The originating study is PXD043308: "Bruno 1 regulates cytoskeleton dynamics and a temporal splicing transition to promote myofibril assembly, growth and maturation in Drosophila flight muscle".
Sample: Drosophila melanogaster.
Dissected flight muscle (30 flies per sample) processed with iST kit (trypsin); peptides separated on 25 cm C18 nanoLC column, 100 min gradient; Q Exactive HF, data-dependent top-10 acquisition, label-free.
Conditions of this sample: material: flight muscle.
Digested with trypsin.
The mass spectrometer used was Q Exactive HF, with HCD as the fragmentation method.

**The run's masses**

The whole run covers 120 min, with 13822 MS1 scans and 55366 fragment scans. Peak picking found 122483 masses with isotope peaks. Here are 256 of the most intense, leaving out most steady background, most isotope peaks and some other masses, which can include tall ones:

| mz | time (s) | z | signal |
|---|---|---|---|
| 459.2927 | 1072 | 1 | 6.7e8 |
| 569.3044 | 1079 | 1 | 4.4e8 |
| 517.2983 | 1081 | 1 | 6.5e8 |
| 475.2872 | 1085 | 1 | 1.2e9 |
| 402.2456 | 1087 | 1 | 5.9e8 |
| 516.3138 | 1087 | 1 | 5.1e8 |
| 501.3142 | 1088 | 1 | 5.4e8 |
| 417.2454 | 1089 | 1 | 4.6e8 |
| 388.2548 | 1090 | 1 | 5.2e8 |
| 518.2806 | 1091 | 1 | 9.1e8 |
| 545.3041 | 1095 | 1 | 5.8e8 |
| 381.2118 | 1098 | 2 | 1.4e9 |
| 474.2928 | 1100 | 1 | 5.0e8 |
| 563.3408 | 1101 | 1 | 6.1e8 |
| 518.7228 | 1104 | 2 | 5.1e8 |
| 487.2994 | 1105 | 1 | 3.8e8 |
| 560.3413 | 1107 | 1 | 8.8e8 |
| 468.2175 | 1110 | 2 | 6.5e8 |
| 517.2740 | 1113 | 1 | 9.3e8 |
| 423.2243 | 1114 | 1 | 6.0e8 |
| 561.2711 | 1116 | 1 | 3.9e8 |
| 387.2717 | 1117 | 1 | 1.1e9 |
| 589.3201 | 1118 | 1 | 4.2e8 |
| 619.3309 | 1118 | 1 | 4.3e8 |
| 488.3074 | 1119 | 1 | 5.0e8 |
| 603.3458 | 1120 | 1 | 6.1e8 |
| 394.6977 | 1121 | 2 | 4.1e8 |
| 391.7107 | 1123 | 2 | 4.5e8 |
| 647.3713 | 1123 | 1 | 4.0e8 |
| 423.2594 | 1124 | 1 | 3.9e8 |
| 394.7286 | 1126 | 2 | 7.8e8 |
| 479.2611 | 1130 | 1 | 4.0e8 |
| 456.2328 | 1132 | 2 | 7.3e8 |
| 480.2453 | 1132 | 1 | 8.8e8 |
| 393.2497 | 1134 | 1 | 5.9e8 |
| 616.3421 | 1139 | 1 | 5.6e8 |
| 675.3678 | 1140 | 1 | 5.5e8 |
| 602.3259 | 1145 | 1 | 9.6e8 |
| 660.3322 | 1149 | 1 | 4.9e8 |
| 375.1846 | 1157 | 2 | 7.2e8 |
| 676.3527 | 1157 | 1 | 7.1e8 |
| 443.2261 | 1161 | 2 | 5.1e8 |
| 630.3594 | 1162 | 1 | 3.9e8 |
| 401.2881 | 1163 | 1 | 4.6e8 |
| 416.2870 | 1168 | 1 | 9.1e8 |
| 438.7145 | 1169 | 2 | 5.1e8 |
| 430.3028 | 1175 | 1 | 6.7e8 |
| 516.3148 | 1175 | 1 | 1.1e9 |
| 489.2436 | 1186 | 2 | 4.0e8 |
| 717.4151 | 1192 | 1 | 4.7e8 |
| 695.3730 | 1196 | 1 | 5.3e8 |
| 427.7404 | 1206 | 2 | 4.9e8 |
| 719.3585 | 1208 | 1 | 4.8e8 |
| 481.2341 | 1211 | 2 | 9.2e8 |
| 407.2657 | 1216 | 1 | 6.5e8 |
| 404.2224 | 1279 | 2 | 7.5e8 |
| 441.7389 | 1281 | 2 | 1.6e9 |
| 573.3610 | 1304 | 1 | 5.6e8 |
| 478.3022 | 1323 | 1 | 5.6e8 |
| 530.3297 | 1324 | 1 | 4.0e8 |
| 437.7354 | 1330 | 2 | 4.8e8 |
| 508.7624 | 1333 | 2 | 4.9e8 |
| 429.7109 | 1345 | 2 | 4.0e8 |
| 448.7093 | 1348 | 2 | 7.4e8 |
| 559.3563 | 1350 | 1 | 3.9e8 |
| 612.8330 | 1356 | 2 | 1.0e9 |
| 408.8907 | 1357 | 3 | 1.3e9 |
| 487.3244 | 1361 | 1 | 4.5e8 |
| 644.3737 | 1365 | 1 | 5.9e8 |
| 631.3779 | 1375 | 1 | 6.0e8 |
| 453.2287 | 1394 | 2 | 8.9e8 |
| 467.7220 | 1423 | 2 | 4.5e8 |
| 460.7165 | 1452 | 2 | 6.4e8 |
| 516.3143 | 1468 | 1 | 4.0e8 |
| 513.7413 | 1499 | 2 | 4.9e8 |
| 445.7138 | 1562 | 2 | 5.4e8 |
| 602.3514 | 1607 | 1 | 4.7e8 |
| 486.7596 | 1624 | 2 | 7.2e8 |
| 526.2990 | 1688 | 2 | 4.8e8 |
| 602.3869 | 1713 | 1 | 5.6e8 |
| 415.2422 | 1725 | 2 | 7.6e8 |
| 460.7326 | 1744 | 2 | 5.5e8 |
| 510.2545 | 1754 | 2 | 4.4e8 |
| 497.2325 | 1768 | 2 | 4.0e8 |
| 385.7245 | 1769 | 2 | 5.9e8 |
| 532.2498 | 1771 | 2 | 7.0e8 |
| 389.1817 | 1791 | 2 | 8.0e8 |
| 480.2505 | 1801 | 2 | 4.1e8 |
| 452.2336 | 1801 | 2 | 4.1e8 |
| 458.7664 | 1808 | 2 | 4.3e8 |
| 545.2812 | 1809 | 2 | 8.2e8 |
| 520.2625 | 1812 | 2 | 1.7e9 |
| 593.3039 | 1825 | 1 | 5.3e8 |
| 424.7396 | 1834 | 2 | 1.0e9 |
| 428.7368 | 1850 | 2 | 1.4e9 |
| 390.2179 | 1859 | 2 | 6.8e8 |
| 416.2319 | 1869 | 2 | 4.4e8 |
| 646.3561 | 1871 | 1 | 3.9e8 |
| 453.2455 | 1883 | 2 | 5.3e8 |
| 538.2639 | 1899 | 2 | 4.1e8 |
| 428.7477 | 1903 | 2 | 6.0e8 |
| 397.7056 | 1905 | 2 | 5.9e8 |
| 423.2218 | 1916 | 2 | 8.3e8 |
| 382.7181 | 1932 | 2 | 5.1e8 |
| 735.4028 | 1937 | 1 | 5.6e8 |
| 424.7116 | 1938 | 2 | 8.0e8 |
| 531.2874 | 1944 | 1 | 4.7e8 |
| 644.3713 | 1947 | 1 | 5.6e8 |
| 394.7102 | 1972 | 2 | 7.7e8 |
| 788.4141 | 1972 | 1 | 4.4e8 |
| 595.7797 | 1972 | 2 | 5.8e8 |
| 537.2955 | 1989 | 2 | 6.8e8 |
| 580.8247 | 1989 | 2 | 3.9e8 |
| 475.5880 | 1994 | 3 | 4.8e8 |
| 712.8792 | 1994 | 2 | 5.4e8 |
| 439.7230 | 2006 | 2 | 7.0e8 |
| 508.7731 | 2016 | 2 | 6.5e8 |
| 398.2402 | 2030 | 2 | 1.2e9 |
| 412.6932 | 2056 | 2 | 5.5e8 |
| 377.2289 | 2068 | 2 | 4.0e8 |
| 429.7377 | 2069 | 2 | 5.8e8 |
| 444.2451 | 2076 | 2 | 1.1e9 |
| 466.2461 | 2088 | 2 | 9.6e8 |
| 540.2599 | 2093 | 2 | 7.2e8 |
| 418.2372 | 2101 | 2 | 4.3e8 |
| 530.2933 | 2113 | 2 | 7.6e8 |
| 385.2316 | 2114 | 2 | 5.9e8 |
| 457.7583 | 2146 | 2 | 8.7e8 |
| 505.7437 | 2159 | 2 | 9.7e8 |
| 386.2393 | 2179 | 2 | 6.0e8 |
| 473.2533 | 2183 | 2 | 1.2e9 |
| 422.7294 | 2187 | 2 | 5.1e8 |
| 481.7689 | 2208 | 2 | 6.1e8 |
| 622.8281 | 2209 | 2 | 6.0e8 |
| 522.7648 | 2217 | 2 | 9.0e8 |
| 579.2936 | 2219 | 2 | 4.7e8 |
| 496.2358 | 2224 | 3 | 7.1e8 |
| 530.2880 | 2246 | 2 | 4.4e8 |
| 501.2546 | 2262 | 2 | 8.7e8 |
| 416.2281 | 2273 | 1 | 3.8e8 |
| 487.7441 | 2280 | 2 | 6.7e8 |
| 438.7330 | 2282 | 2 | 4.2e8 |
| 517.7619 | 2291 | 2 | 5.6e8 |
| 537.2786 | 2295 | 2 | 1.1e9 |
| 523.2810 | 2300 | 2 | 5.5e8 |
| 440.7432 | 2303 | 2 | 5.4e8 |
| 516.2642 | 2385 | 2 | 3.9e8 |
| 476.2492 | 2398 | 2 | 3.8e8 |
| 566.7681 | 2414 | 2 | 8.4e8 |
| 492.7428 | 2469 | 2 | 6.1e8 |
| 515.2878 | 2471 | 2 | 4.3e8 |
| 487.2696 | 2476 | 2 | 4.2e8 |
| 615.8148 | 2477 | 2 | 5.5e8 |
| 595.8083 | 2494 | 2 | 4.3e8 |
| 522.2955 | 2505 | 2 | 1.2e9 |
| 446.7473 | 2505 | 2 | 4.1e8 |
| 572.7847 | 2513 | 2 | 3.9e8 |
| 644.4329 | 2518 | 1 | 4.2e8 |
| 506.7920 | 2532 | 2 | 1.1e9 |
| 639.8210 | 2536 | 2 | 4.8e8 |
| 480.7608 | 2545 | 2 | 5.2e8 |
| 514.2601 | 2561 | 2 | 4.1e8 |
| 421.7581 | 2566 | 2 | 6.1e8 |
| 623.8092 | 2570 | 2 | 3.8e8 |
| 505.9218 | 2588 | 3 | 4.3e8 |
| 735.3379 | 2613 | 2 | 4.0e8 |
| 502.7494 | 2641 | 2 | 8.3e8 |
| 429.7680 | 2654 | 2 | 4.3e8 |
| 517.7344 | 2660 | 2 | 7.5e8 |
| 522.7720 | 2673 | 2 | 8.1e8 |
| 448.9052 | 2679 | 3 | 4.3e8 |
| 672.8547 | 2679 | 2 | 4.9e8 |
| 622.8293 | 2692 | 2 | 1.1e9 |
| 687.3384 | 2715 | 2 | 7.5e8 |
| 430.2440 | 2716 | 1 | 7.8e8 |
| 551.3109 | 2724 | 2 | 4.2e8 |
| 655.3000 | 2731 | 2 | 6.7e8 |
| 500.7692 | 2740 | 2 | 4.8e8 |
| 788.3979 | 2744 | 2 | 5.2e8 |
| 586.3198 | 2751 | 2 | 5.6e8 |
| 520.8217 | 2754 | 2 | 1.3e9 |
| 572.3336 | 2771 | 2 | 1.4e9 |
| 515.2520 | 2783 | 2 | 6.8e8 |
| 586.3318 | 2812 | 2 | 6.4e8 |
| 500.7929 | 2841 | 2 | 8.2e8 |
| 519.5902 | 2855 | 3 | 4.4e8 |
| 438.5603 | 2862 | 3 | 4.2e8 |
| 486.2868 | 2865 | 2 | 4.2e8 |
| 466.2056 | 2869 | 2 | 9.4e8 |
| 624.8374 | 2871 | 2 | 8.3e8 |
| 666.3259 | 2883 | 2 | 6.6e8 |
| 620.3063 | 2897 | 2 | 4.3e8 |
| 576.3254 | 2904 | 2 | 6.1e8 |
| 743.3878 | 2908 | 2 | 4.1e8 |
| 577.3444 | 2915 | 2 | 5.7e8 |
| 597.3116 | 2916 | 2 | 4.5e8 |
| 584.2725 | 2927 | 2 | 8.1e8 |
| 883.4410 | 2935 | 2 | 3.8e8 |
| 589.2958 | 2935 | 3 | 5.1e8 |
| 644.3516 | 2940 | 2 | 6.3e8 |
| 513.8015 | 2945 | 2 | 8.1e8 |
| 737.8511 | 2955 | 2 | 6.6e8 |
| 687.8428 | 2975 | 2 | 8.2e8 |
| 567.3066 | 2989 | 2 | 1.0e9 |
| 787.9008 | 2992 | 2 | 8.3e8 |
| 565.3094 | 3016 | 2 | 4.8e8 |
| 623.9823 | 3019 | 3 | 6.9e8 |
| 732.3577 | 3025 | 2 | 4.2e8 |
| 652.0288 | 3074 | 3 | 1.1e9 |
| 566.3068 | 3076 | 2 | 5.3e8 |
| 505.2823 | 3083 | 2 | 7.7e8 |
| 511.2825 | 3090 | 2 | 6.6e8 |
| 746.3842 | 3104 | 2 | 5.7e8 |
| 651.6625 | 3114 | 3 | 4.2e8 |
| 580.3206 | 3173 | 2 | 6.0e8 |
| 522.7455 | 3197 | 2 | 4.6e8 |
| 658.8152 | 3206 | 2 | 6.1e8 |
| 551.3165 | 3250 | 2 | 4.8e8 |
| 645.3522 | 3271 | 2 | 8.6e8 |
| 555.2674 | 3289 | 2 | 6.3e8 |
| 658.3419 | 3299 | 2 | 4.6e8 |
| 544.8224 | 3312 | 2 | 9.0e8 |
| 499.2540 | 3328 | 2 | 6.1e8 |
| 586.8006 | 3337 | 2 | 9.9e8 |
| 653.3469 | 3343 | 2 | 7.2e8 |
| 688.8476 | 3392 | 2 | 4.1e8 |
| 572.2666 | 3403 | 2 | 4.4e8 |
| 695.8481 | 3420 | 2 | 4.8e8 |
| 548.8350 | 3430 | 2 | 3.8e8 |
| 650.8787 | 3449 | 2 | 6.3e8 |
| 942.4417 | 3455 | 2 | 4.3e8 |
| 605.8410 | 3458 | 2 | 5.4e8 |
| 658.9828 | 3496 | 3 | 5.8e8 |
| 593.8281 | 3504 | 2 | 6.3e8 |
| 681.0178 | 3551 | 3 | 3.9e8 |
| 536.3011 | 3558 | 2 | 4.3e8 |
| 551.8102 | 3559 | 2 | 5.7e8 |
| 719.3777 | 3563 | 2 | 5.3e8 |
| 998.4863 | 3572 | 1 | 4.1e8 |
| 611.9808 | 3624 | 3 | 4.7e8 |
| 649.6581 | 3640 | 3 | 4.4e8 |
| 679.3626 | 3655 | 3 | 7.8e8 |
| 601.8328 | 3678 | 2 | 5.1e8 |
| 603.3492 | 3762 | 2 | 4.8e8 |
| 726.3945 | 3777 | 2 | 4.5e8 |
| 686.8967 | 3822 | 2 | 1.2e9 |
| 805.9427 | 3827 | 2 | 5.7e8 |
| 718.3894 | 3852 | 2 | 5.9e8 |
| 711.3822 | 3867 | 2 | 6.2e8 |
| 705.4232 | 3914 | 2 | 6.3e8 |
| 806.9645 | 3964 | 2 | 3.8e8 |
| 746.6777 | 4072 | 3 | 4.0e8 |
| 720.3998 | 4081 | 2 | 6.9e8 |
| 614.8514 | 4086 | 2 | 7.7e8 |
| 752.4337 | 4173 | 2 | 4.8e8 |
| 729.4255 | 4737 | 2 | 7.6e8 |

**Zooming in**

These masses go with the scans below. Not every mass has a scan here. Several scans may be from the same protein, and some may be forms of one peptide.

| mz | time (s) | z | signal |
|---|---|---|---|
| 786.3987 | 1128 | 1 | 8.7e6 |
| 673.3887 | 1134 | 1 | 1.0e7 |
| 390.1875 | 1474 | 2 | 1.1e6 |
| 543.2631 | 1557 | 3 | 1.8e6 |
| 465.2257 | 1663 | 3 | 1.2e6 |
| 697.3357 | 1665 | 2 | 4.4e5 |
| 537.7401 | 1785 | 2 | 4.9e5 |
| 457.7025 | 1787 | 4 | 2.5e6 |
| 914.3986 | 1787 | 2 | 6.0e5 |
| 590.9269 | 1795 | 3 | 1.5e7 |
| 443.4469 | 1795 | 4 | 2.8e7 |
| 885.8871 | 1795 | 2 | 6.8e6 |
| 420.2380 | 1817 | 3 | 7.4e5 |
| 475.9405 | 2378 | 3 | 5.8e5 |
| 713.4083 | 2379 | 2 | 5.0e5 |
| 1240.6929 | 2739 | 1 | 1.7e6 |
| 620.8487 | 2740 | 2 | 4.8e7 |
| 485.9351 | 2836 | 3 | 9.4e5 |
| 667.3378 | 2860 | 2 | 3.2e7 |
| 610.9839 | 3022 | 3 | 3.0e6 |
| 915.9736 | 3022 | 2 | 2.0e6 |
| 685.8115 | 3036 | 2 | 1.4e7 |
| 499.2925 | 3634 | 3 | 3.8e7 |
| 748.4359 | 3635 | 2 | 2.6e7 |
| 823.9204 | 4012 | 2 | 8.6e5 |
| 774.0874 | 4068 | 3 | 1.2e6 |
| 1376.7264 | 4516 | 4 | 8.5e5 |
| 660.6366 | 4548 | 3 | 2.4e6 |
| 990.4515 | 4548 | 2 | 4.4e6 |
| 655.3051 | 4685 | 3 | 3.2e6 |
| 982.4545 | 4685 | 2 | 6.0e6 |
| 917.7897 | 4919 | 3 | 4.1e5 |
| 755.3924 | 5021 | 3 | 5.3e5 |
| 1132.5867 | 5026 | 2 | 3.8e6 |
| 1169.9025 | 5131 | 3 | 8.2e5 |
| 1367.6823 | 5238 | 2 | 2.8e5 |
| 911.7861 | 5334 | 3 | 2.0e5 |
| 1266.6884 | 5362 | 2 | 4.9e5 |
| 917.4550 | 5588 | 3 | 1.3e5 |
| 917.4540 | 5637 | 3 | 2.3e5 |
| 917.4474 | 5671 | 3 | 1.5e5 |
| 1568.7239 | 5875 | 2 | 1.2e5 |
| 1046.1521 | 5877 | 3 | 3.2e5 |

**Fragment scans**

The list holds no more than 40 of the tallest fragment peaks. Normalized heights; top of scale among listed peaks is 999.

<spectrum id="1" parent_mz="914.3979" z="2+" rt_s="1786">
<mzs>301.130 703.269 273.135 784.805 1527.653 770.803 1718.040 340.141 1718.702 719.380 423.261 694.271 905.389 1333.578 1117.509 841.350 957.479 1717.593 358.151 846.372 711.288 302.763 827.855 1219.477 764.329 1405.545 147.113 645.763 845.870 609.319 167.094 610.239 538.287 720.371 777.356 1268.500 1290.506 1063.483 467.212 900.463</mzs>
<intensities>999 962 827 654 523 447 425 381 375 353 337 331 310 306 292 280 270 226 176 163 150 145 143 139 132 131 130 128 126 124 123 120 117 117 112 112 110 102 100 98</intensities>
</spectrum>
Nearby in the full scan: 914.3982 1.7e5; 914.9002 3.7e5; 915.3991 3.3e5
Annotated peaks:
mz,ion
147.113,y1
423.261,y3
538.287,y4
609.319,y5
957.479,y8
1117.509,y9
1333.578,y11
1527.653,y13
764.329,y13++
845.870,y14++
301.130,b2
358.151,b3
711.288,b6
1219.477,b10
610.239,b10++
1290.506,b11
645.763,b11++
1405.545,b12
703.269,b12++
784.805,b13++
841.350,b14++
340.141,b3-H2O
694.271,b12-H2O++
273.135,a2
905.389,precursor-H2O++
846.372,y14++ M+1
First choice: HYGHTDC(+57.02)PGH(+57.02)ADYIK
Assignment confidence: likely

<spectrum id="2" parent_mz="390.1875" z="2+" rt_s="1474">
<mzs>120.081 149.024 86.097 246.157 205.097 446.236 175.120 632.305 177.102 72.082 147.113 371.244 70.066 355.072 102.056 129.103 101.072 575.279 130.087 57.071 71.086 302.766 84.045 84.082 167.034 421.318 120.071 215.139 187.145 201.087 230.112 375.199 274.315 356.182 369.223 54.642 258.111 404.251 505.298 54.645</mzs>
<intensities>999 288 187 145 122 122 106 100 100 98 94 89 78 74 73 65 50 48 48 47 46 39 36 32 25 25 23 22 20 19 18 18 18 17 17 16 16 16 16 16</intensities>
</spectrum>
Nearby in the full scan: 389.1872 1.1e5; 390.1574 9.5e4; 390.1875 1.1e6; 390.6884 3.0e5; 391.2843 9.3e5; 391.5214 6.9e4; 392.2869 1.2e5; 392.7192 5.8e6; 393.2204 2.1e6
Annotated peaks:
mz,ion
175.120,y1
246.157,y2
375.199,y3
446.236,y4
575.279,y5
632.305,y6
205.097,b2
177.102,a2
201.087,internal EA
84.045,E-H2O immonium
102.056,E immonium
120.081,F immonium
First choice: FGEAEAR
Assignment confidence: near certain

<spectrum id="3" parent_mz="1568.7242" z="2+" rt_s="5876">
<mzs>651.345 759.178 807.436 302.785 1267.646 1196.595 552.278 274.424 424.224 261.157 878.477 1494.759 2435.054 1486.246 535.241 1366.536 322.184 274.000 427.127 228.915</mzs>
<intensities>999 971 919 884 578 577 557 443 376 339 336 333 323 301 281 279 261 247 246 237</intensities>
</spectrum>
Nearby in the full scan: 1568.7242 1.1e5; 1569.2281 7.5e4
Annotated peaks:
mz,ion
261.157,y2
424.224,y3
552.278,y4
651.345,y5
807.436,y7
878.477,y8
1196.595,y11
1267.646,y12
1494.759,y14
535.241,y4-NH3
First choice: DSIENDLDMANFFENLAGNFAGVVQYNK isolated at M+1
Assignment confidence: likely
Alternative assignments: DSIEN(+0.98)DLDMANFFENLAGNFAGVVQYNK (long shot); DSIENDLDMAN(+0.98)FFENLAGNFAGVVQYNK (long shot)
The 1 Da shift has two readings: isotope or deamidation.

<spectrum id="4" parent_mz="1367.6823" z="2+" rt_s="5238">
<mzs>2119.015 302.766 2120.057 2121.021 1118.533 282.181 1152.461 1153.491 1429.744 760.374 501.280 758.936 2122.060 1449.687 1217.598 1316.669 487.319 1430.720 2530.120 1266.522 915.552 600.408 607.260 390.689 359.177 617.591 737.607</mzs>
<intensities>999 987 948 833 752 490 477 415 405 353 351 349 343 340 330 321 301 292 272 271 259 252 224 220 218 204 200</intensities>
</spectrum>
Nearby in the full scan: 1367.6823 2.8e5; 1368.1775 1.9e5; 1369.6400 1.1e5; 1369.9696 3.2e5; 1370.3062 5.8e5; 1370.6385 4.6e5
Annotated peaks:
mz,ion
501.280,y4
760.374,y7
1118.533,y11
1217.598,y12
1316.669,y13
1429.744,y14
359.177,b3
First choice: NMITGTAQMDGAILVVAATDGAMPQTR isolated at M+1
Assignment confidence: very likely

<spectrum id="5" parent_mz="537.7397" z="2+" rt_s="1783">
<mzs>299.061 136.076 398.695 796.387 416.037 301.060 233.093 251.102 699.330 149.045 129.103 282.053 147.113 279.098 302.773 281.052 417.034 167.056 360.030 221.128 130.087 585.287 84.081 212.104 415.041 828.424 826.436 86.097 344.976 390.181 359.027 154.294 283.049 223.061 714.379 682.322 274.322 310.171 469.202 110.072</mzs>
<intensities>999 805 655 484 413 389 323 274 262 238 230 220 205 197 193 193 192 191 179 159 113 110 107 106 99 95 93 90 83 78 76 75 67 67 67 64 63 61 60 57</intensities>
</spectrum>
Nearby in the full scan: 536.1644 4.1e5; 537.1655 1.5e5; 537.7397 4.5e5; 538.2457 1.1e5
Annotated peaks:
mz,ion
147.113,y1
310.171,y2
585.287,y5
699.330,y6
796.387,y7
398.695,y7++
279.098,b2
129.103,y1-H2O
130.087,y1-NH3
390.181,y7-NH3++
251.102,a2
84.081,K-NH3 immonium
136.076,Y immonium
First choice: YDPNSSTYK
Assignment confidence: near certain

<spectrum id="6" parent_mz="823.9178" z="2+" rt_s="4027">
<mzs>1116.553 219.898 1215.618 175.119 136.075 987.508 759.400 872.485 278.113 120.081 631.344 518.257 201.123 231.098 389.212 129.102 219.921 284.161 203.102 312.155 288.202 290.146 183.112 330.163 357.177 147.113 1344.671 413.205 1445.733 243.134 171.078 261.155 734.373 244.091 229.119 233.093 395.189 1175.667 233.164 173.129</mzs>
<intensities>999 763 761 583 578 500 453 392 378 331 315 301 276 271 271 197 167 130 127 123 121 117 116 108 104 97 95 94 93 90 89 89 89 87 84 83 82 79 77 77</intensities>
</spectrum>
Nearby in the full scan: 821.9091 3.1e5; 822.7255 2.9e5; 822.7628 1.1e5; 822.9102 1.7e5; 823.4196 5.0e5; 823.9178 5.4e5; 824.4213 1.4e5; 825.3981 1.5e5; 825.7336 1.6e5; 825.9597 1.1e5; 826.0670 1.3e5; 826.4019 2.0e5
Annotated peaks: none
First choice: unassigned
Part of the spectrum fits: LSTEVEDLQLEVDR [z=2] - y1 175.119, b2 201.123, y2 290.146, y3 389.212, y4 518.257, y5 631.344, y6 759.400, y7 872.485, y8 987.508, y9 1116.553, y10 1215.618, y11 1344.671

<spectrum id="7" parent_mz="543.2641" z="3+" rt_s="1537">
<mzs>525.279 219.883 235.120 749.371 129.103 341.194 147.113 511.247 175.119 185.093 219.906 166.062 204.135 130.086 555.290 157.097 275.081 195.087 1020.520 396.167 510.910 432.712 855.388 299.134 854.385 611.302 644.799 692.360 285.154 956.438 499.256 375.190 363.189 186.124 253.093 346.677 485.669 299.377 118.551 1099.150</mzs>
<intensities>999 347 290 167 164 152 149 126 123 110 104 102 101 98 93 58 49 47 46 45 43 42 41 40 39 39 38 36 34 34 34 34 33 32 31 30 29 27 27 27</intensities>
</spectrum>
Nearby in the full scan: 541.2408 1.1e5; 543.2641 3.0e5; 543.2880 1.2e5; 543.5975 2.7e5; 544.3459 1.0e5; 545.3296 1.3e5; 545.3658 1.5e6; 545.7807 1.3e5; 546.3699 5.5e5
Annotated peaks:
mz,ion
147.113,y1
204.135,y2
341.194,y3
555.290,y5
346.677,y6++
749.371,y7
375.190,y7++
1020.520,y10
235.120,b2
129.103,y1-H2O
130.086,y1-NH3
186.124,y2-H2O
First choice: PHC(+57.02)NVGTIGHVDHGK
Assignment confidence: near certain

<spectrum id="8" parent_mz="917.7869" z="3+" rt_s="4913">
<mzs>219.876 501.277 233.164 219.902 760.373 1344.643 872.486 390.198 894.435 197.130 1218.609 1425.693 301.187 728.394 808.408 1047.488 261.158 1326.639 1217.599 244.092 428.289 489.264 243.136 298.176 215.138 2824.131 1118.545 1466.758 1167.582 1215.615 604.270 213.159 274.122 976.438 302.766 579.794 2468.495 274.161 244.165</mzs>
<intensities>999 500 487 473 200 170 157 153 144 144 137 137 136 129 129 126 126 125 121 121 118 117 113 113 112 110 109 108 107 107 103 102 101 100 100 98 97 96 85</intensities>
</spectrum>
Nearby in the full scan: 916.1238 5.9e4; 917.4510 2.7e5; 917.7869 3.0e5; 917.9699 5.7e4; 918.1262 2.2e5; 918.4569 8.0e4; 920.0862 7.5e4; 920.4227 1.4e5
Annotated peaks:
mz,ion
501.277,y4
760.373,y7
976.438,y9
1047.488,y10
1118.545,y11
1217.599,y12
1218.609,y12 M+1
First choice: NMITGTAQM(+15.99)DGAILVVAATDGAMPQTR isolated at M+2
Assignment confidence: long shot
Alternative assignments: NM(+15.99)ITGTAQMDGAILVVAATDGAMPQTR isolated at M+2 (long shot)
Positional isomers that this scan does not fully resolve.

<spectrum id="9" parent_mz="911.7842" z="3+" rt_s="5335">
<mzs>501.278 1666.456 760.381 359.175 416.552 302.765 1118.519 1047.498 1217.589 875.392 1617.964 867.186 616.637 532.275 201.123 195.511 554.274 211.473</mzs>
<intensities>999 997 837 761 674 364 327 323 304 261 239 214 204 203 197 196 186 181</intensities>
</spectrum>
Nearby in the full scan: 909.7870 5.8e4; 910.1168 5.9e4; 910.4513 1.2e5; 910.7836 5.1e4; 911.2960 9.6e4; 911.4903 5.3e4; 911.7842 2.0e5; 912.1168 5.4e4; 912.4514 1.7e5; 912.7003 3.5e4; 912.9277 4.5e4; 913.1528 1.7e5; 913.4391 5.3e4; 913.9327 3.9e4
Annotated peaks:
mz,ion
501.278,y4
760.381,y7
875.392,y8
1047.498,y10
1118.519,y11
1217.589,y12
359.175,b3
First choice: NMITGTAQMDGAILVVAATDGAMPQTR
Assignment confidence: very likely

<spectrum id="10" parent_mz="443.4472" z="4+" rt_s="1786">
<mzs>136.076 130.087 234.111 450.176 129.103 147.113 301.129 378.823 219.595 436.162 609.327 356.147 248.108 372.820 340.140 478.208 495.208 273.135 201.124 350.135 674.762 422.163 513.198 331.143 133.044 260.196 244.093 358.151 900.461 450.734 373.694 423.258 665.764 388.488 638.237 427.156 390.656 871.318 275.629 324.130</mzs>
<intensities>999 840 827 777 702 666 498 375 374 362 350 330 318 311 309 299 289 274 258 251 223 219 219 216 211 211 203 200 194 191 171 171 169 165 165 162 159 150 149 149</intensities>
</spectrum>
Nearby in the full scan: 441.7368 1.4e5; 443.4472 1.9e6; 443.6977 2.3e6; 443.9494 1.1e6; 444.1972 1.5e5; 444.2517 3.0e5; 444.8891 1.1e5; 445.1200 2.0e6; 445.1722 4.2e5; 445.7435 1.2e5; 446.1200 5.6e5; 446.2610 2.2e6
Annotated peaks:
mz,ion
147.113,y1
260.196,y2
423.258,y3
609.327,y5
373.694,y6++
900.461,y8
450.734,y8++
301.129,b2
358.151,b3
495.208,b4
248.108,b4++
356.147,b6++
871.318,b7
436.162,b7++
513.198,b9++
674.762,b12++
450.176,b12+++
129.103,y1-H2O
130.087,y1-NH3
340.140,b3-H2O
427.156,b7-H2O++
665.764,b12-H2O++
273.135,a2
324.130,internal HAD
350.135,internal ADY
478.208,internal PGHAD
133.044,C(cam) immonium
136.076,Y immonium
First choice: HYGHTDC(+57.02)PGHADYIK
Assignment confidence: near certain

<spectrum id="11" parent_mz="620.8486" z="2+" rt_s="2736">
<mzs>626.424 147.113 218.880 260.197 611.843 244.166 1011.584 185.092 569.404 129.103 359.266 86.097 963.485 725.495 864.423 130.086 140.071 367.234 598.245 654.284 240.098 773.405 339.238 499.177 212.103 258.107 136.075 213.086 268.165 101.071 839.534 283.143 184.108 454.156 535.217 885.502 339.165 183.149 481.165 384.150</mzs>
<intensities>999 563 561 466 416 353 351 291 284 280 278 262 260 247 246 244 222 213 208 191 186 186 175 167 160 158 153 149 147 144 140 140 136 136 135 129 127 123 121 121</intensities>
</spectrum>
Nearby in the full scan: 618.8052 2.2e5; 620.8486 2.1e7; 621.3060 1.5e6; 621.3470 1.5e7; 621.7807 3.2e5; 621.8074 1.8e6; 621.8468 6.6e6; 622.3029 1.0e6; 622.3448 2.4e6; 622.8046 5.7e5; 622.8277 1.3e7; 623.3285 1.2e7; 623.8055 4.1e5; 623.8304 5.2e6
Annotated peaks:
mz,ion
147.113,y1
260.197,y2
359.266,y3
569.404,y5
626.424,y6
725.495,y7
839.534,y8
1011.584,y10
129.103,y1-H2O
130.086,y1-NH3
212.103,b2-H2O
213.086,b2-NH3
384.150,b4-H2O
499.177,b5-NH3
598.245,b6-NH3
654.284,b7-H2O
864.423,b9-H2O
963.485,b10-H2O
101.071,a1
611.843,precursor-H2O++
268.165,internal GPI
367.234,internal VGPI
86.097,L/I immonium
First choice: QTGDNVGPIVIK
Assignment confidence: near certain

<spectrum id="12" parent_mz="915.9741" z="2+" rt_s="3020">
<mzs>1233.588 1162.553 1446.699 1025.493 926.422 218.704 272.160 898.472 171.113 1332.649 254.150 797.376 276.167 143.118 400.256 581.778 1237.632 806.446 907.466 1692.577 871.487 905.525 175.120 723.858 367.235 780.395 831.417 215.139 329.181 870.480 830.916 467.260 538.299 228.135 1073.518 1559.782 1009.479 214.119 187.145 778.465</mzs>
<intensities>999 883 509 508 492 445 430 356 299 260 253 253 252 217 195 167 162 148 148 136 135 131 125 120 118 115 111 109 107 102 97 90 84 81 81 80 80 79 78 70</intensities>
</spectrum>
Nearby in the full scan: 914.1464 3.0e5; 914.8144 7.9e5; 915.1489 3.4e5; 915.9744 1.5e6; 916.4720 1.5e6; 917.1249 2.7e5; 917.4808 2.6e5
Annotated peaks:
mz,ion
175.120,y1
276.167,y2
797.376,y6
926.422,y7
1025.493,y8
1162.553,y9
581.778,y9++
1233.588,y10
1332.649,y11
1446.699,y12
723.858,y12++
1559.782,y13
780.395,y13++
830.916,y14++
171.113,b2
272.160,b3
806.446,b8
905.525,b9
254.150,b3-H2O
367.235,b4-H2O
143.118,a2
907.466,precursor-NH3++
187.145,internal IT-CO
214.119,internal NV
215.139,internal IT
228.135,internal IN
329.181,internal TIN
831.417,y14++ M+1
First choice: GITINVAHVEYQTETR
Assignment confidence: near certain

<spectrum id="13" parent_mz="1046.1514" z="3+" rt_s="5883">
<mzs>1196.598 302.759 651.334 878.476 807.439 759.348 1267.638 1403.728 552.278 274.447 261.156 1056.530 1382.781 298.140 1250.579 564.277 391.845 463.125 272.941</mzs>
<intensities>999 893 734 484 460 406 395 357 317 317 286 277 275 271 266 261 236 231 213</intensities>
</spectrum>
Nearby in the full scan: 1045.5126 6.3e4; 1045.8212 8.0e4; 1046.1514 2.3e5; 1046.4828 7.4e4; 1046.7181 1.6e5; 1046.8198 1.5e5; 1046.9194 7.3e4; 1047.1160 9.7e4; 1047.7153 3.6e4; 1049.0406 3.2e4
Annotated peaks:
mz,ion
261.156,y2
552.278,y4
651.334,y5
807.439,y7
878.476,y8
1196.598,y11
1267.638,y12
298.140,b3-H2O
First choice: DSIENDLDMANFFENLAGNFAGVVQYNK isolated at M+1
Assignment confidence: likely
Alternative assignments: DSIEN(+0.98)DLDMANFFENLAGNFAGVVQYNK (long shot)
The 1 Da shift has two readings: isotope or deamidation.

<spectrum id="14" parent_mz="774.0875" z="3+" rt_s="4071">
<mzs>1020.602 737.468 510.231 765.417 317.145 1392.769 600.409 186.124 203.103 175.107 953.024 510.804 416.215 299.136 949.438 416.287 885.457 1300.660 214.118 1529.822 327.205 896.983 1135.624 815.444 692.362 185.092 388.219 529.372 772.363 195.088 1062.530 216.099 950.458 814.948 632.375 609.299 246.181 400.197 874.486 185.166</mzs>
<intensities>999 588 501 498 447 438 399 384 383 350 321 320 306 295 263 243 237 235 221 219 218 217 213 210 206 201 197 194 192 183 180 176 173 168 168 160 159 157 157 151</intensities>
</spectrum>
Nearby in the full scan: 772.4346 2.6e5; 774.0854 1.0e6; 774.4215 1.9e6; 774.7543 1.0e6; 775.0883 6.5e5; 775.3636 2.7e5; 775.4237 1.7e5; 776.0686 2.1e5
Annotated peaks:
mz,ion
246.181,y2
416.287,y4
529.372,y5
600.409,y6
737.468,y7
1020.602,y9
510.804,y9++
1135.624,y10
1392.769,y13
1529.822,y14
765.417,y14++
814.948,y15++
953.024,y17++
203.103,b2
317.145,b3
416.215,b4
692.362,b6
1300.660,b12
185.092,b2-H2O
299.136,b3-H2O
175.107,a2
388.219,a4
186.124,internal NV-CO
195.088,internal HG
214.118,internal NV
216.099,internal TN
327.205,internal NVL
400.197,internal YVH
815.444,y15++ M+1
First choice: TTNVLYVHGSIDPWHALGLVK
Assignment confidence: near certain

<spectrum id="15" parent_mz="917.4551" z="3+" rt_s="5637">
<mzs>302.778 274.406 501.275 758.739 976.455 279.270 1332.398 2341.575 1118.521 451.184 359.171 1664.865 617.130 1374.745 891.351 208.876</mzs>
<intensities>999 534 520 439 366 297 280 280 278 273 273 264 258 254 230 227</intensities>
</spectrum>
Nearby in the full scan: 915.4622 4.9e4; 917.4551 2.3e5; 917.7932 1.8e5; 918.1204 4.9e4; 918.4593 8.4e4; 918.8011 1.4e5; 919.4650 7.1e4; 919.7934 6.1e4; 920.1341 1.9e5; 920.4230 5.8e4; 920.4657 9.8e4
Annotated peaks:
mz,ion
501.275,y4
976.455,y9
1118.521,y11
359.171,b3
First choice: NMITGTAQM(+15.99)DGAILVVAATDGAMPQTR isolated at M+1
Assignment confidence: toss-up
Alternative assignments: NM(+15.99)ITGTAQMDGAILVVAATDGAMPQTR isolated at M+1 (long shot)
Positional isomers that this scan does not fully resolve.

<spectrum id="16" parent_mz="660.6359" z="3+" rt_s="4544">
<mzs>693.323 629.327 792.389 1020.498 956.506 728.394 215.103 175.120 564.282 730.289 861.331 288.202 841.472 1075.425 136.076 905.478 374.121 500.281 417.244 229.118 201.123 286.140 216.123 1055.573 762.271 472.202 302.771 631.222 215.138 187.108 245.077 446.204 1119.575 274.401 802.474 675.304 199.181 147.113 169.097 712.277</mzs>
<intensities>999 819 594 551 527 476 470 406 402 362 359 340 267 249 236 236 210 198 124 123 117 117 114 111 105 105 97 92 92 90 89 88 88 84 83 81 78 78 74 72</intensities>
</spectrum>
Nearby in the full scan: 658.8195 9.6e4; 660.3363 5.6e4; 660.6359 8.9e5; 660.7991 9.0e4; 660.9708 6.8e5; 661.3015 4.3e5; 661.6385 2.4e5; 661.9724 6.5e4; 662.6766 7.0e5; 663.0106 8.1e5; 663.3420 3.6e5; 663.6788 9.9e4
Annotated peaks:
mz,ion
175.120,y1
288.202,y2
417.244,y3
564.282,y4
693.323,y5
792.389,y6
905.478,y7
1020.498,y8
1119.575,y9
215.103,b2
286.140,b3
472.202,b5
730.289,b7
861.331,b8
1075.425,b10
500.281,y4-CH4SO
629.327,y5-CH4SO
675.304,y5-H2O
728.394,y6-CH4SO
841.472,y7-CH4SO
956.506,y8-CH4SO
1055.573,y9-CH4SO
712.277,b7-H2O
187.108,a2
201.123,internal DL-CO
229.118,internal DL
245.077,internal DE
374.121,internal DEE
First choice: VDAADEEMVDLVEM(+15.99)EIR
Assignment confidence: near certain

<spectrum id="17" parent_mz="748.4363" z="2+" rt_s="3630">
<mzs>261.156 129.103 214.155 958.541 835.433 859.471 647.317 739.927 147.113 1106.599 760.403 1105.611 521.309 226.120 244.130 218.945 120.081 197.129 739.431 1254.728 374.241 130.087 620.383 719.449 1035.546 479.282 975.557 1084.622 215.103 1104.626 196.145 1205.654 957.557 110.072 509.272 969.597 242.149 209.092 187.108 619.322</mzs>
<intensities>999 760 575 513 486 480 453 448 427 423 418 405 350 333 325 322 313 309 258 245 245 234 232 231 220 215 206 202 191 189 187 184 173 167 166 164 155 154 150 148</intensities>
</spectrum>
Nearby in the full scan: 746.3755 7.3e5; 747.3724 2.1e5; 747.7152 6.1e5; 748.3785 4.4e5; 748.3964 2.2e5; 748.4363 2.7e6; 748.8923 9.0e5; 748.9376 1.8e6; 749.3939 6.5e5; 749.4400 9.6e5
Annotated peaks:
mz,ion
147.113,y1
261.156,y2
374.241,y3
521.309,y4
620.383,y5
719.449,y6
969.597,y8
1084.622,y9
1254.728,y11
242.149,b2
975.557,b9
129.103,y1-H2O
130.087,y1-NH3
244.130,y2-NH3
509.272,b5-H2O
647.317,b6-NH3
760.403,b7-NH3
859.471,b8-NH3
957.557,b9-H2O
958.541,b9-NH3
479.282,b9-H2O++
1104.626,b10-H2O
1105.611,b10-NH3
214.155,a2
739.431,precursor-H2O++
739.927,precursor-NH3++
110.072,H immonium
120.081,F immonium
First choice: QIGIDHIVVFINK
Assignment confidence: near certain

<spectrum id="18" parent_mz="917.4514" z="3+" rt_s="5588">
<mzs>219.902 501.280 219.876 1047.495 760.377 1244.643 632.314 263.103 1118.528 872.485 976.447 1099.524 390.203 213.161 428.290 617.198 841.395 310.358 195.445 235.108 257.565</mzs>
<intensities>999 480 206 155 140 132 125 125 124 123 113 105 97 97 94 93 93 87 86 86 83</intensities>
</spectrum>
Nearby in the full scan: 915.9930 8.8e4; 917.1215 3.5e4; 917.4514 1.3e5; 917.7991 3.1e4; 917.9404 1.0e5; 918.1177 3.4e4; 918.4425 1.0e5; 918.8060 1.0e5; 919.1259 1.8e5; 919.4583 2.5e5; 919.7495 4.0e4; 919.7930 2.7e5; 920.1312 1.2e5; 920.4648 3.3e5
Annotated peaks:
mz,ion
501.280,y4
632.314,y5
760.377,y7
976.447,y9
1047.495,y10
1118.528,y11
1244.643,y25++
First choice: NM(+15.99)ITGTAQMDGAILVVAATDGAMPQTR isolated at M+1
Assignment confidence: toss-up
Alternative assignments: NMITGTAQM(+15.99)DGAILVVAATDGAMPQTR isolated at M+1 (toss-up)
Positional isomers that this scan does not fully resolve.

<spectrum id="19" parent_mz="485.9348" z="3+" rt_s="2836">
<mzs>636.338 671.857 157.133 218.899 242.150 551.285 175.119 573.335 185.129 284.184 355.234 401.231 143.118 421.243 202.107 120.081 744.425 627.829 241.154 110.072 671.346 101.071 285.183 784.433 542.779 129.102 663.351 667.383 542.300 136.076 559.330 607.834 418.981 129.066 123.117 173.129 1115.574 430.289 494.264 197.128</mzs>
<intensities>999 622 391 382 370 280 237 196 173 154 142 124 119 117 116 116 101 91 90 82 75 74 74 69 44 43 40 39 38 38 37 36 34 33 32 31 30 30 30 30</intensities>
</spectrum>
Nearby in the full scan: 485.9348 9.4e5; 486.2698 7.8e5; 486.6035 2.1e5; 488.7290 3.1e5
Annotated peaks: none
First choice: unidentified

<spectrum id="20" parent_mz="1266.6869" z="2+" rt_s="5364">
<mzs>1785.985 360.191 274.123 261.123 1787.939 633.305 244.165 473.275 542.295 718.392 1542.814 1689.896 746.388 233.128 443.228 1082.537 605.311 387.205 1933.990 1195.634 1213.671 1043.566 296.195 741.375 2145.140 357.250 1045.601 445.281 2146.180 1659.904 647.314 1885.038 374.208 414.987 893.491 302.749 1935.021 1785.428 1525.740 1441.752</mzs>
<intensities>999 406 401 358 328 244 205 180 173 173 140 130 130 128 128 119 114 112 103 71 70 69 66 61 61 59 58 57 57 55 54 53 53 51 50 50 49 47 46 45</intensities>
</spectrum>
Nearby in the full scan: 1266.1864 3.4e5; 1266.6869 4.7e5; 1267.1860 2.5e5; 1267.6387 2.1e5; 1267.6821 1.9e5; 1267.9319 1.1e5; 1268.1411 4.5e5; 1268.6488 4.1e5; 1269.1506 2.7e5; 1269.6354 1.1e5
Annotated peaks: none
First choice: unknown

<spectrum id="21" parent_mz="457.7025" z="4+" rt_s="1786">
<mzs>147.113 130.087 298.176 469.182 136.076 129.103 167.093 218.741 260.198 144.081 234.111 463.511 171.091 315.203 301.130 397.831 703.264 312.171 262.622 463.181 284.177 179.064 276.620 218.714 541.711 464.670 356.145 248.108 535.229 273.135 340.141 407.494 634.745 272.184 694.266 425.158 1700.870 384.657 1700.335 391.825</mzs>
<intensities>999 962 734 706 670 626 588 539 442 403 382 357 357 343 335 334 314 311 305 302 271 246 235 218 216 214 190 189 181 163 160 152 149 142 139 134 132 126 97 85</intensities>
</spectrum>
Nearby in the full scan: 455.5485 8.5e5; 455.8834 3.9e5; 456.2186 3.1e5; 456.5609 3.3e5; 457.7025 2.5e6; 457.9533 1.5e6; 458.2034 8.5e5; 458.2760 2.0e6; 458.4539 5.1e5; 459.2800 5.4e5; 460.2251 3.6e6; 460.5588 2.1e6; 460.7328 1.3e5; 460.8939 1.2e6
Against scan 10, the neutral mass is about 57.02 Da heavier. The peaks in common include that scan's b2, y1 and y2. Shifted by that mass, divided by the ion's charge: that scan's b4++ to 276.620, b6++ to 384.657, b7++ to 464.670, b9++ to 541.711, b12++ to 703.264.
Annotated peaks:
mz,ion
147.113,y1
260.198,y2
301.130,b2
276.620,b4++
384.657,b6++
464.670,b7++
541.711,b9++
703.264,b12++
469.182,b12+++
129.103,y1-H2O
130.087,y1-NH3
340.141,b3-H2O
694.266,b12-H2O++
273.135,a2
136.076,Y immonium
First choice: HYGH(+57.02)TDC(+57.02)PGHADYIK
Assignment confidence: likely

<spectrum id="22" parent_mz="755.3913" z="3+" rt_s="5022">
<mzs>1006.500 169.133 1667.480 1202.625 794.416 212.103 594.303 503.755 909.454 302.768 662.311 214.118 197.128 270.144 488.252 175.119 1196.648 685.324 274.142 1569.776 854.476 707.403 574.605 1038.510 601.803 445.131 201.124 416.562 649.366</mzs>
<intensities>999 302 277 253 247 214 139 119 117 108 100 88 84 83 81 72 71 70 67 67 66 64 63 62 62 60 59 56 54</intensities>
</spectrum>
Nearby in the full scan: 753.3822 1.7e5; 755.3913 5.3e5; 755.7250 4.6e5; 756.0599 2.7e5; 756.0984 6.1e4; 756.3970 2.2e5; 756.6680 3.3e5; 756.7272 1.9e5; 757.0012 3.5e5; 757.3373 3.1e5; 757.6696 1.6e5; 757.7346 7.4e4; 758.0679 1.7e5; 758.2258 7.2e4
Annotated peaks:
mz,ion
594.303,y5
794.416,y7
909.454,y8
1006.500,y9
503.755,y9++
1202.625,y11
601.803,y11++
662.311,b6
270.144,b3-H2O
169.133,internal PV-CO
197.128,internal PV
201.124,internal SL
212.103,internal PN
488.252,internal LPNY
First choice: SSLPNYLSSLPVPDSIGGWFK
Assignment confidence: very likely

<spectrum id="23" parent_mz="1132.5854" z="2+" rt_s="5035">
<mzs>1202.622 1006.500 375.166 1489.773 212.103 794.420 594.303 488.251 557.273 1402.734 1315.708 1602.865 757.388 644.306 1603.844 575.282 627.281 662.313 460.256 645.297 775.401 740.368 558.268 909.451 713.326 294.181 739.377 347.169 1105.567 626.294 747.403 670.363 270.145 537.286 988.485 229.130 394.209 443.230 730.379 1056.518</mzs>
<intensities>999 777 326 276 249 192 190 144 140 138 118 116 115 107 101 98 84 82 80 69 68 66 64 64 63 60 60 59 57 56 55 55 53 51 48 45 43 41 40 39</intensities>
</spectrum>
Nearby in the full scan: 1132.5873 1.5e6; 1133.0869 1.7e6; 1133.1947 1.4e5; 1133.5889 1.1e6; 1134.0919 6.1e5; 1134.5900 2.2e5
The same neutral mass as scan 22, in a different charge state and at about the same time. Shared peaks include scan 22's b6, y5, y7, y8, y9 and y11.
Annotated peaks:
mz,ion
294.181,y2
537.286,y4
594.303,y5
794.420,y7
909.451,y8
1006.500,y9
1105.567,y10
1202.622,y11
1315.708,y12
1402.734,y13
1489.773,y14
1602.865,y15
662.313,b6
775.401,b7
988.485,y9-H2O
270.145,b3-H2O
644.306,b6-H2O
645.297,b6-NH3
757.388,b7-H2O
747.403,a7
212.103,internal PN
375.166,internal PNY
488.251,internal LPNY
575.282,internal PNYLS
First choice: SSLPNYLSSLPVPDSIGGWFK
Assignment confidence: near certain

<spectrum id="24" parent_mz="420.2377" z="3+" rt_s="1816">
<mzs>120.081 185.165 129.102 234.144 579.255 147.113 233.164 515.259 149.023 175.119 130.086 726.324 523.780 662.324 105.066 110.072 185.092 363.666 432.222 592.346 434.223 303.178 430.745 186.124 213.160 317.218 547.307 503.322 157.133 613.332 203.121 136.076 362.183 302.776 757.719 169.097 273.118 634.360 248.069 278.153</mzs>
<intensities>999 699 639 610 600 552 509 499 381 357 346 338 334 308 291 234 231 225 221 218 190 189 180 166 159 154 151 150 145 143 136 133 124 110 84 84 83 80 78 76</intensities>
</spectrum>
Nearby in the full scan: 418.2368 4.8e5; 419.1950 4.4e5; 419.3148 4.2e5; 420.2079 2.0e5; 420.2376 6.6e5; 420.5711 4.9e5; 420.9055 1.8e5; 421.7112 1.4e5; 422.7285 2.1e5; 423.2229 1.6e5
Annotated peaks:
mz,ion
147.113,y1
234.144,y2
434.223,y4
547.307,y5
430.745,y7++
523.780,y9++
213.160,b2
129.102,y1-H2O
130.086,y1-NH3
515.259,y9-NH3++
185.165,a2
First choice: VLADK(+57.02)QLAESK
Assignment confidence: likely

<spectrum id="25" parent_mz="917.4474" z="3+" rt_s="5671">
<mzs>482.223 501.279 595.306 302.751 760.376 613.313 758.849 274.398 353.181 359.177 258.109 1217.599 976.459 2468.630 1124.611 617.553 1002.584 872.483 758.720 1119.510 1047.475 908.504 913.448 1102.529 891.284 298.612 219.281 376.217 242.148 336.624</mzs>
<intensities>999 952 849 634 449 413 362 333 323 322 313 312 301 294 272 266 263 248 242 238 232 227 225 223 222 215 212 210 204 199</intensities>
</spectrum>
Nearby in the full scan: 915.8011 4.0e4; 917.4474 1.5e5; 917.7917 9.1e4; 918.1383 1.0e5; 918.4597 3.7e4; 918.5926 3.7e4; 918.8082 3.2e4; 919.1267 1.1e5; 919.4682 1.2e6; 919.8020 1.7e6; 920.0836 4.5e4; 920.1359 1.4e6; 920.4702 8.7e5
Annotated peaks:
mz,ion
501.279,y4
760.376,y7
976.459,y9
1047.475,y10
1217.599,y12
359.177,b3
First choice: NMITGTAQM(+15.99)DGAILVVAATDGAMPQTR isolated at M+1
Assignment confidence: toss-up
Alternative assignments: NMITGTAQ(+0.98)M(+15.99)DGAILVVAATDGAMPQTR (long shot)
The 1 Da shift has two readings: isotope or deamidation.

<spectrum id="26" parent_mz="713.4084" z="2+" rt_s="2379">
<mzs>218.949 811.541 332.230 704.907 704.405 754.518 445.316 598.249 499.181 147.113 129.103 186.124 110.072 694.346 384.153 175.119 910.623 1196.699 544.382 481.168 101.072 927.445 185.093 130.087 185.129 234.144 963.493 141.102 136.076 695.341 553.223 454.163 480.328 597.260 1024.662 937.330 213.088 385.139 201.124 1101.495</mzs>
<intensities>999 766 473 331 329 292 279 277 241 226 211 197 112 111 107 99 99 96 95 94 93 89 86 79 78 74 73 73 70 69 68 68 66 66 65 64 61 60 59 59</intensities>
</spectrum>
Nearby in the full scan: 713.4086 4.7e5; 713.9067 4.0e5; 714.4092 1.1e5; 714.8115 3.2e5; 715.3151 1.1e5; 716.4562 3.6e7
Against scan 11, the neutral mass is about 185.12 Da heavier. Recurring here: that scan's y1. Moved by the same mass: that scan's y2 to 445.316 (y3 here), y3 to 544.382 (y4 here), y5 to 754.518 (y6 here), y6 to 811.541 (y7 here), y8 to 1024.662 (y9 here).
Annotated peaks:
mz,ion
147.113,y1
332.230,y2
445.316,y3
544.382,y4
754.518,y6
811.541,y7
1024.662,y9
1196.699,y11
129.103,y1-H2O
130.087,y1-NH3
213.088,b2-NH3
384.153,b4-H2O
385.139,b4-NH3
499.181,b5-NH3
597.260,b6-H2O
598.249,b6-NH3
963.493,b10-H2O
101.072,a1
704.405,precursor-H2O++
704.907,precursor-H2O++ M+1
First choice: QTGDNVGPIVIK(+57.02)K
Assignment confidence: very likely

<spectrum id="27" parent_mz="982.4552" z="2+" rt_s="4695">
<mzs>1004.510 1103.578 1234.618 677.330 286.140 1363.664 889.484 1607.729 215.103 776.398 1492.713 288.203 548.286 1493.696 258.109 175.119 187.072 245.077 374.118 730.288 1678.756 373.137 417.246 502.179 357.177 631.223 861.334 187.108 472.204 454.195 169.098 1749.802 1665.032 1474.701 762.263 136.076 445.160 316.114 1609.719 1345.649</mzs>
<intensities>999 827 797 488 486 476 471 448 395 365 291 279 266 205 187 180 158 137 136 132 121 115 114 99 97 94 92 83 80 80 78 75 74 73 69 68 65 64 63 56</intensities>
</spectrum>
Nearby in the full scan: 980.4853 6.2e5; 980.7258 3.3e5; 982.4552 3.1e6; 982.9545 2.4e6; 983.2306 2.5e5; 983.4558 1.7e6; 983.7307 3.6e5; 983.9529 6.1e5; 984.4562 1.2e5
Relative to scan 16, the neutral mass is about 15.99 Da lighter. Shared peaks include scan 16's b2, b3, b5, b7, b8, y1, y2 and y3. Moved by the same mass: that scan's y4 to 548.286, y5 to 677.330, y6 to 776.398, y7 to 889.484, y8 to 1004.510.
Annotated peaks:
mz,ion
175.119,y1
288.203,y2
417.246,y3
548.286,y4
677.330,y5
776.398,y6
889.484,y7
1004.510,y8
1103.578,y9
1234.618,y10
1363.664,y11
1492.713,y12
1607.729,y13
1678.756,y14
1749.802,y15
215.103,b2
286.140,b3
357.177,b4
472.204,b5
730.288,b7
861.334,b8
1345.649,y11-H2O
1474.701,y12-H2O
454.195,b5-H2O
187.108,a2
187.072,internal DA
245.077,internal DE
258.109,internal DAA
316.114,internal ADE
373.137,internal DAAD
374.118,internal DEE
445.160,internal ADEE
First choice: VDAADEEMVDLVEMEIR
Assignment confidence: near certain

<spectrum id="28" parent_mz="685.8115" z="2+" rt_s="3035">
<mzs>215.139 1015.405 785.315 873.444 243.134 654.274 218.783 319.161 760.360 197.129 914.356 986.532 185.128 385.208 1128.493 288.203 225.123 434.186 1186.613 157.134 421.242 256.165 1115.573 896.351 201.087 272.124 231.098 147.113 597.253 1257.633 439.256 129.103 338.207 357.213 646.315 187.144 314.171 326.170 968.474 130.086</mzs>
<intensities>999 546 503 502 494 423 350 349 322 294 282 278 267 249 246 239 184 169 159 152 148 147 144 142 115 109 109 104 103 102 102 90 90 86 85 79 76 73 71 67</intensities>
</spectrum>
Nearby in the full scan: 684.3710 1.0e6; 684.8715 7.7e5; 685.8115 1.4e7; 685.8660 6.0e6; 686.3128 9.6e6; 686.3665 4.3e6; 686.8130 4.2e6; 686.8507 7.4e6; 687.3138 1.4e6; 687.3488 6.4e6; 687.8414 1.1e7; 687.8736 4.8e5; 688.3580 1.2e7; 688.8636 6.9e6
Annotated peaks:
mz,ion
147.113,y1
319.161,y3
434.186,y4
597.253,y5
654.274,y6
785.315,y7
914.356,y8
1015.405,y9
1128.493,y10
243.134,b2
129.103,y1-H2O
130.086,y1-NH3
896.351,y8-H2O
225.123,b2-H2O
338.207,b3-H2O
439.256,b4-H2O
215.139,a2
231.098,internal TE
First choice: ELLTEMGYDGDK
Assignment confidence: near certain

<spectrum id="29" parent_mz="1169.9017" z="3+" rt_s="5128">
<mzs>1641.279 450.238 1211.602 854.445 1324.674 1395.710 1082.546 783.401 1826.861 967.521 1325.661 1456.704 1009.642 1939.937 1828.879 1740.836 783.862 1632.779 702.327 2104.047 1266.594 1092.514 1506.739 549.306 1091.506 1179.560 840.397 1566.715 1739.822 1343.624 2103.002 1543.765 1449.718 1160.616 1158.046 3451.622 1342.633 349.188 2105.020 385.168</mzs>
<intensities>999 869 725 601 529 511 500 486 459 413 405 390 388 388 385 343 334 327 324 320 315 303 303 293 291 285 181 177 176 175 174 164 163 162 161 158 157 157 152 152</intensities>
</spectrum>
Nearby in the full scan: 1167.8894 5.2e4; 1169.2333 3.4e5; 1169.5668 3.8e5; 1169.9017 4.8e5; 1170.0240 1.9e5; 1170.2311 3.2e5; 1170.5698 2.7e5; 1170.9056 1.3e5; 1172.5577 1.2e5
Annotated peaks:
mz,ion
349.188,y3
450.238,y4
549.306,y5
783.401,y7
854.445,y8
967.521,y9
1082.546,y10
1211.602,y11
1324.674,y12
1395.710,y13
1739.822,y16
1826.861,y17
1939.937,y18
2103.002,y19
1506.739,y27++
1641.279,y30++
1266.594,b12
702.327,b13++
1566.715,b14
783.862,b14++
840.397,b15++
1091.506,b20++
1632.779,y30-NH3++
385.168,internal PTAD
1740.836,y16 M+1
First choice: SHPTADLSTENLHYLSSEQALEDLASFVTAMK isolated at M+2
Assignment confidence: near certain

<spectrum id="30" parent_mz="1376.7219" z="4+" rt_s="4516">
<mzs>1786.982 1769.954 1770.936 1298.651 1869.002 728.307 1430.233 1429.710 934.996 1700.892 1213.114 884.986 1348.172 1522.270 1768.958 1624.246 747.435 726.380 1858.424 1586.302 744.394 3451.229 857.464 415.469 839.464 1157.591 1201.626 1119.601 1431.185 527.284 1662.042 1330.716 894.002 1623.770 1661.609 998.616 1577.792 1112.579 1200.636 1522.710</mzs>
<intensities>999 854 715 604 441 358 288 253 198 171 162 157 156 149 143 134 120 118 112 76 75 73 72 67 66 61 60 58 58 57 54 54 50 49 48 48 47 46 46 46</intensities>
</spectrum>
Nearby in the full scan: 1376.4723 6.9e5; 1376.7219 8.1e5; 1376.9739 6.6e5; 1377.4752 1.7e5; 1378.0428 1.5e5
Annotated peaks: none
First choice: no confident match

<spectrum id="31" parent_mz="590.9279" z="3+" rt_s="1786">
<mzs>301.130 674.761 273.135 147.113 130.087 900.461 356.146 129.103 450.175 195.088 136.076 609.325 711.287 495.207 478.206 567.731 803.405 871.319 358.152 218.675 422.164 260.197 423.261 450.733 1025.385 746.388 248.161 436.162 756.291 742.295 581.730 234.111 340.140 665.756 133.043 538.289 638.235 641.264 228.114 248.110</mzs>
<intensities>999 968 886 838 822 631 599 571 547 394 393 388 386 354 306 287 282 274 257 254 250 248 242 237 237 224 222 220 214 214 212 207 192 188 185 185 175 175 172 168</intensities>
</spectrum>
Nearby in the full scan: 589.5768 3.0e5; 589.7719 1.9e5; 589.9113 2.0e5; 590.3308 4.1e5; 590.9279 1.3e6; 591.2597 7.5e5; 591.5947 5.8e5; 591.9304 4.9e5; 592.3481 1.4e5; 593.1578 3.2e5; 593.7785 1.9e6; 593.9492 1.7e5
Same neutral mass as scan 10, at another charge and at about the same time. The peaks in common include scan 10's b7++, b12++, y1, y2, y3, y5, y8 and y8++.
Annotated peaks:
mz,ion
147.113,y1
260.197,y2
423.261,y3
538.289,y4
609.325,y5
746.388,y6
803.405,y7
900.461,y8
450.733,y8++
301.130,b2
358.152,b3
495.207,b4
248.110,b4++
711.287,b6
356.146,b6++
871.319,b7
436.162,b7++
1025.385,b9
581.730,b10++
674.761,b12++
756.291,b13++
129.103,y1-H2O
130.087,y1-NH3
340.140,b3-H2O
665.756,b12-H2O++
273.135,a2
195.088,internal GH
478.206,internal PGHAD
641.264,internal PGHADY
133.043,C(cam) immonium
136.076,Y immonium
First choice: HYGHTDC(+57.02)PGHADYIK
Assignment confidence: near certain

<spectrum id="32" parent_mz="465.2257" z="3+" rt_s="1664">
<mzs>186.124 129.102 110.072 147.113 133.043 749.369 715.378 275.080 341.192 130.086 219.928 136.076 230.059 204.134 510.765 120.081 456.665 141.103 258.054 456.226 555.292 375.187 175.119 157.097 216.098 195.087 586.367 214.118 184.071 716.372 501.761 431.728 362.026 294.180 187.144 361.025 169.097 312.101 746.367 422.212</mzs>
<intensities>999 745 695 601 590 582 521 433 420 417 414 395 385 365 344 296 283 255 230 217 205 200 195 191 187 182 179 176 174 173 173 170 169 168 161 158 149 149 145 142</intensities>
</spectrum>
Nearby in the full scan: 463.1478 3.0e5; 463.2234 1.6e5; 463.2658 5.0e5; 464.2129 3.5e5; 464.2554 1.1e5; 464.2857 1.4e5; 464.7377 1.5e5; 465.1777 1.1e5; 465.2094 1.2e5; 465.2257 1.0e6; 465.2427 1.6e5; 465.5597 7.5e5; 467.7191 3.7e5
Relative to scan 7, this peptide measures about 234.12 Da lighter. Recurring here: that scan's y1, y2, y3, y5, y7 and y7++.
Annotated peaks:
mz,ion
147.113,y1
204.134,y2
341.192,y3
456.226,y4
555.292,y5
749.369,y7
375.187,y7++
431.728,y8++
510.765,y10++
275.080,b2
129.102,y1-H2O
130.086,y1-NH3
186.124,y2-H2O
501.761,y10-H2O++
258.054,b2-NH3
133.043,a1
157.097,internal VG
195.087,internal GH
214.118,internal NV
110.072,H immonium
First choice: C(+57.02)NVGTIGHVDHGK
Assignment confidence: near certain

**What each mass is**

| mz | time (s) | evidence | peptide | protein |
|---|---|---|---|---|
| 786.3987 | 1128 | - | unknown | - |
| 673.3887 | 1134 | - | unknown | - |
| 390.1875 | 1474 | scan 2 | FGEAEAR | Lac |
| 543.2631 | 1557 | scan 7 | PHC(+57.02)NVGTIGHVDHGK | mEFTu1 |
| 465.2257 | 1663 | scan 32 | C(+57.02)NVGTIGHVDHGK | mEFTu1 |
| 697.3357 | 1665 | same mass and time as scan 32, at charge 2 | C(+57.02)NVGTIGHVDHGK | mEFTu1 |
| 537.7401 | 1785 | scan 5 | YDPNSSTYK | Lac |
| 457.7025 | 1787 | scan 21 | HYGH(+57.02)TDC(+57.02)PGHADYIK (uncertain) | mEFTu1, if the peptide is right |
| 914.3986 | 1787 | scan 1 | HYGHTDC(+57.02)PGH(+57.02)ADYIK (uncertain) | mEFTu1, if the peptide is right |
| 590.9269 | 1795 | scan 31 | HYGHTDC(+57.02)PGHADYIK | mEFTu1 |
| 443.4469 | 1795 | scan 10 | HYGHTDC(+57.02)PGHADYIK | mEFTu1 |
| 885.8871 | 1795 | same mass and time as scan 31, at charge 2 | HYGHTDC(+57.02)PGHADYIK | mEFTu1 |
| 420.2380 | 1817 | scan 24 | VLADK(+57.02)QLAESK (uncertain) | mEFTu1, if the peptide is right |
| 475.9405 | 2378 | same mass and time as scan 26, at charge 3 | QTGDNVGPIVIK(+57.02)K | Cisd |
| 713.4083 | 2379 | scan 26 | QTGDNVGPIVIK(+57.02)K | Cisd |
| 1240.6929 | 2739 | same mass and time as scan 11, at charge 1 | QTGDNVGPIVIK | Cisd |
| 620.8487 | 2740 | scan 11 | QTGDNVGPIVIK | Cisd |
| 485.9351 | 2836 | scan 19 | unknown | - |
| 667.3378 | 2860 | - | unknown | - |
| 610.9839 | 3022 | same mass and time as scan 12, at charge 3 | GITINVAHVEYQTETR | mEFTu1 |
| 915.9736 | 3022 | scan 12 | GITINVAHVEYQTETR | mEFTu1 |
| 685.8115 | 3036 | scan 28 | ELLTEMGYDGDK | mEFTu1 |
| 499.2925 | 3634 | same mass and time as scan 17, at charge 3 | QIGIDHIVVFINK | mEFTu1 |
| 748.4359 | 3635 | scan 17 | QIGIDHIVVFINK | mEFTu1 |
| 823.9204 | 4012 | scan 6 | unknown | - |
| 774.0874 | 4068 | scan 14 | TTNVLYVHGSIDPWHALGLVK | Serine protease K12H4.7 (Q9VS02) |
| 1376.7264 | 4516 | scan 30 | unknown | - |
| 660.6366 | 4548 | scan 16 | VDAADEEMVDLVEM(+15.99)EIR | mEFTu1 |
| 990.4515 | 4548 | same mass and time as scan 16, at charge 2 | VDAADEEMVDLVEM(+15.99)EIR | mEFTu1 |
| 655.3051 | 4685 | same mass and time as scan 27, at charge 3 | VDAADEEMVDLVEMEIR | mEFTu1 |
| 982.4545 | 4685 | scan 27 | VDAADEEMVDLVEMEIR | mEFTu1 |
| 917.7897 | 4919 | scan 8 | NMITGTAQM(+15.99)DGAILVVAATDGAMPQTR isolated at M+2 (only a guess) | mEFTu1, if the peptide is right |
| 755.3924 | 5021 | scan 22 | SSLPNYLSSLPVPDSIGGWFK | Cisd |
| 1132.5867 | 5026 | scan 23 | SSLPNYLSSLPVPDSIGGWFK | Cisd |
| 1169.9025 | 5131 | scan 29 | SHPTADLSTENLHYLSSEQALEDLASFVTAMK isolated at M+2 | Serine protease K12H4.7 (Q9VS02) |
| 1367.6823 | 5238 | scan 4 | NMITGTAQMDGAILVVAATDGAMPQTR isolated at M+1 | mEFTu1 |
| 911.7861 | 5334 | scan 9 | NMITGTAQMDGAILVVAATDGAMPQTR | mEFTu1 |
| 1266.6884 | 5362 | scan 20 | unknown | - |
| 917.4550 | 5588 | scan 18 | NM(+15.99)ITGTAQMDGAILVVAATDGAMPQTR isolated at M+1 (site uncertain) | mEFTu1 |
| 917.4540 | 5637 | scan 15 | NMITGTAQM(+15.99)DGAILVVAATDGAMPQTR isolated at M+1 (uncertain) | mEFTu1, if the peptide is right |
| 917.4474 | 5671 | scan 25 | NMITGTAQM(+15.99)DGAILVVAATDGAMPQTR isolated at M+1 (uncertain) | mEFTu1, if the peptide is right |
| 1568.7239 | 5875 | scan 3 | DSIENDLDMANFFENLAGNFAGVVQYNK isolated at M+1 (uncertain) | Serine protease K12H4.7 (Q9VS02) |
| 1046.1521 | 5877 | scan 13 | DSIENDLDMANFFENLAGNFAGVVQYNK isolated at M+1 (uncertain) | Serine protease K12H4.7 (Q9VS02), if the peptide is right |

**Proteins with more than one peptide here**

- Scans 2 and 5: 2 peptides of Lachesin (Lac, Q24372). These scans cover residues 89-97 and 309-315 of its 359 residues.
- Scans 3, 14 and 29: 3 peptides of Serine protease K12H4.7 (Dmel\CG9953, Q9VS02). These scans cover residues 135-166, 270-297 and 434-454 of its 508 residues. Scan 13 may belong here too.
- Scans 4, 7, 9, 10, 12, 16, 17, 18, 27, 28, 31 and 32: 8 peptides of Elongation factor Tu (mEFTu1, A1Z9E3). These scans cover residues 81-95, 130-187 and 195-236 of its 489 residues. Scans 1, 8, 15, 21, 24 and 25 may belong here too.
- Scans 11, 22, 23 and 26: 3 peptides of CDGSH iron-sulfur domain protein (Cisd, Q9VAM6). These scans cover residues 10-30 and 121-133 of its 133 residues.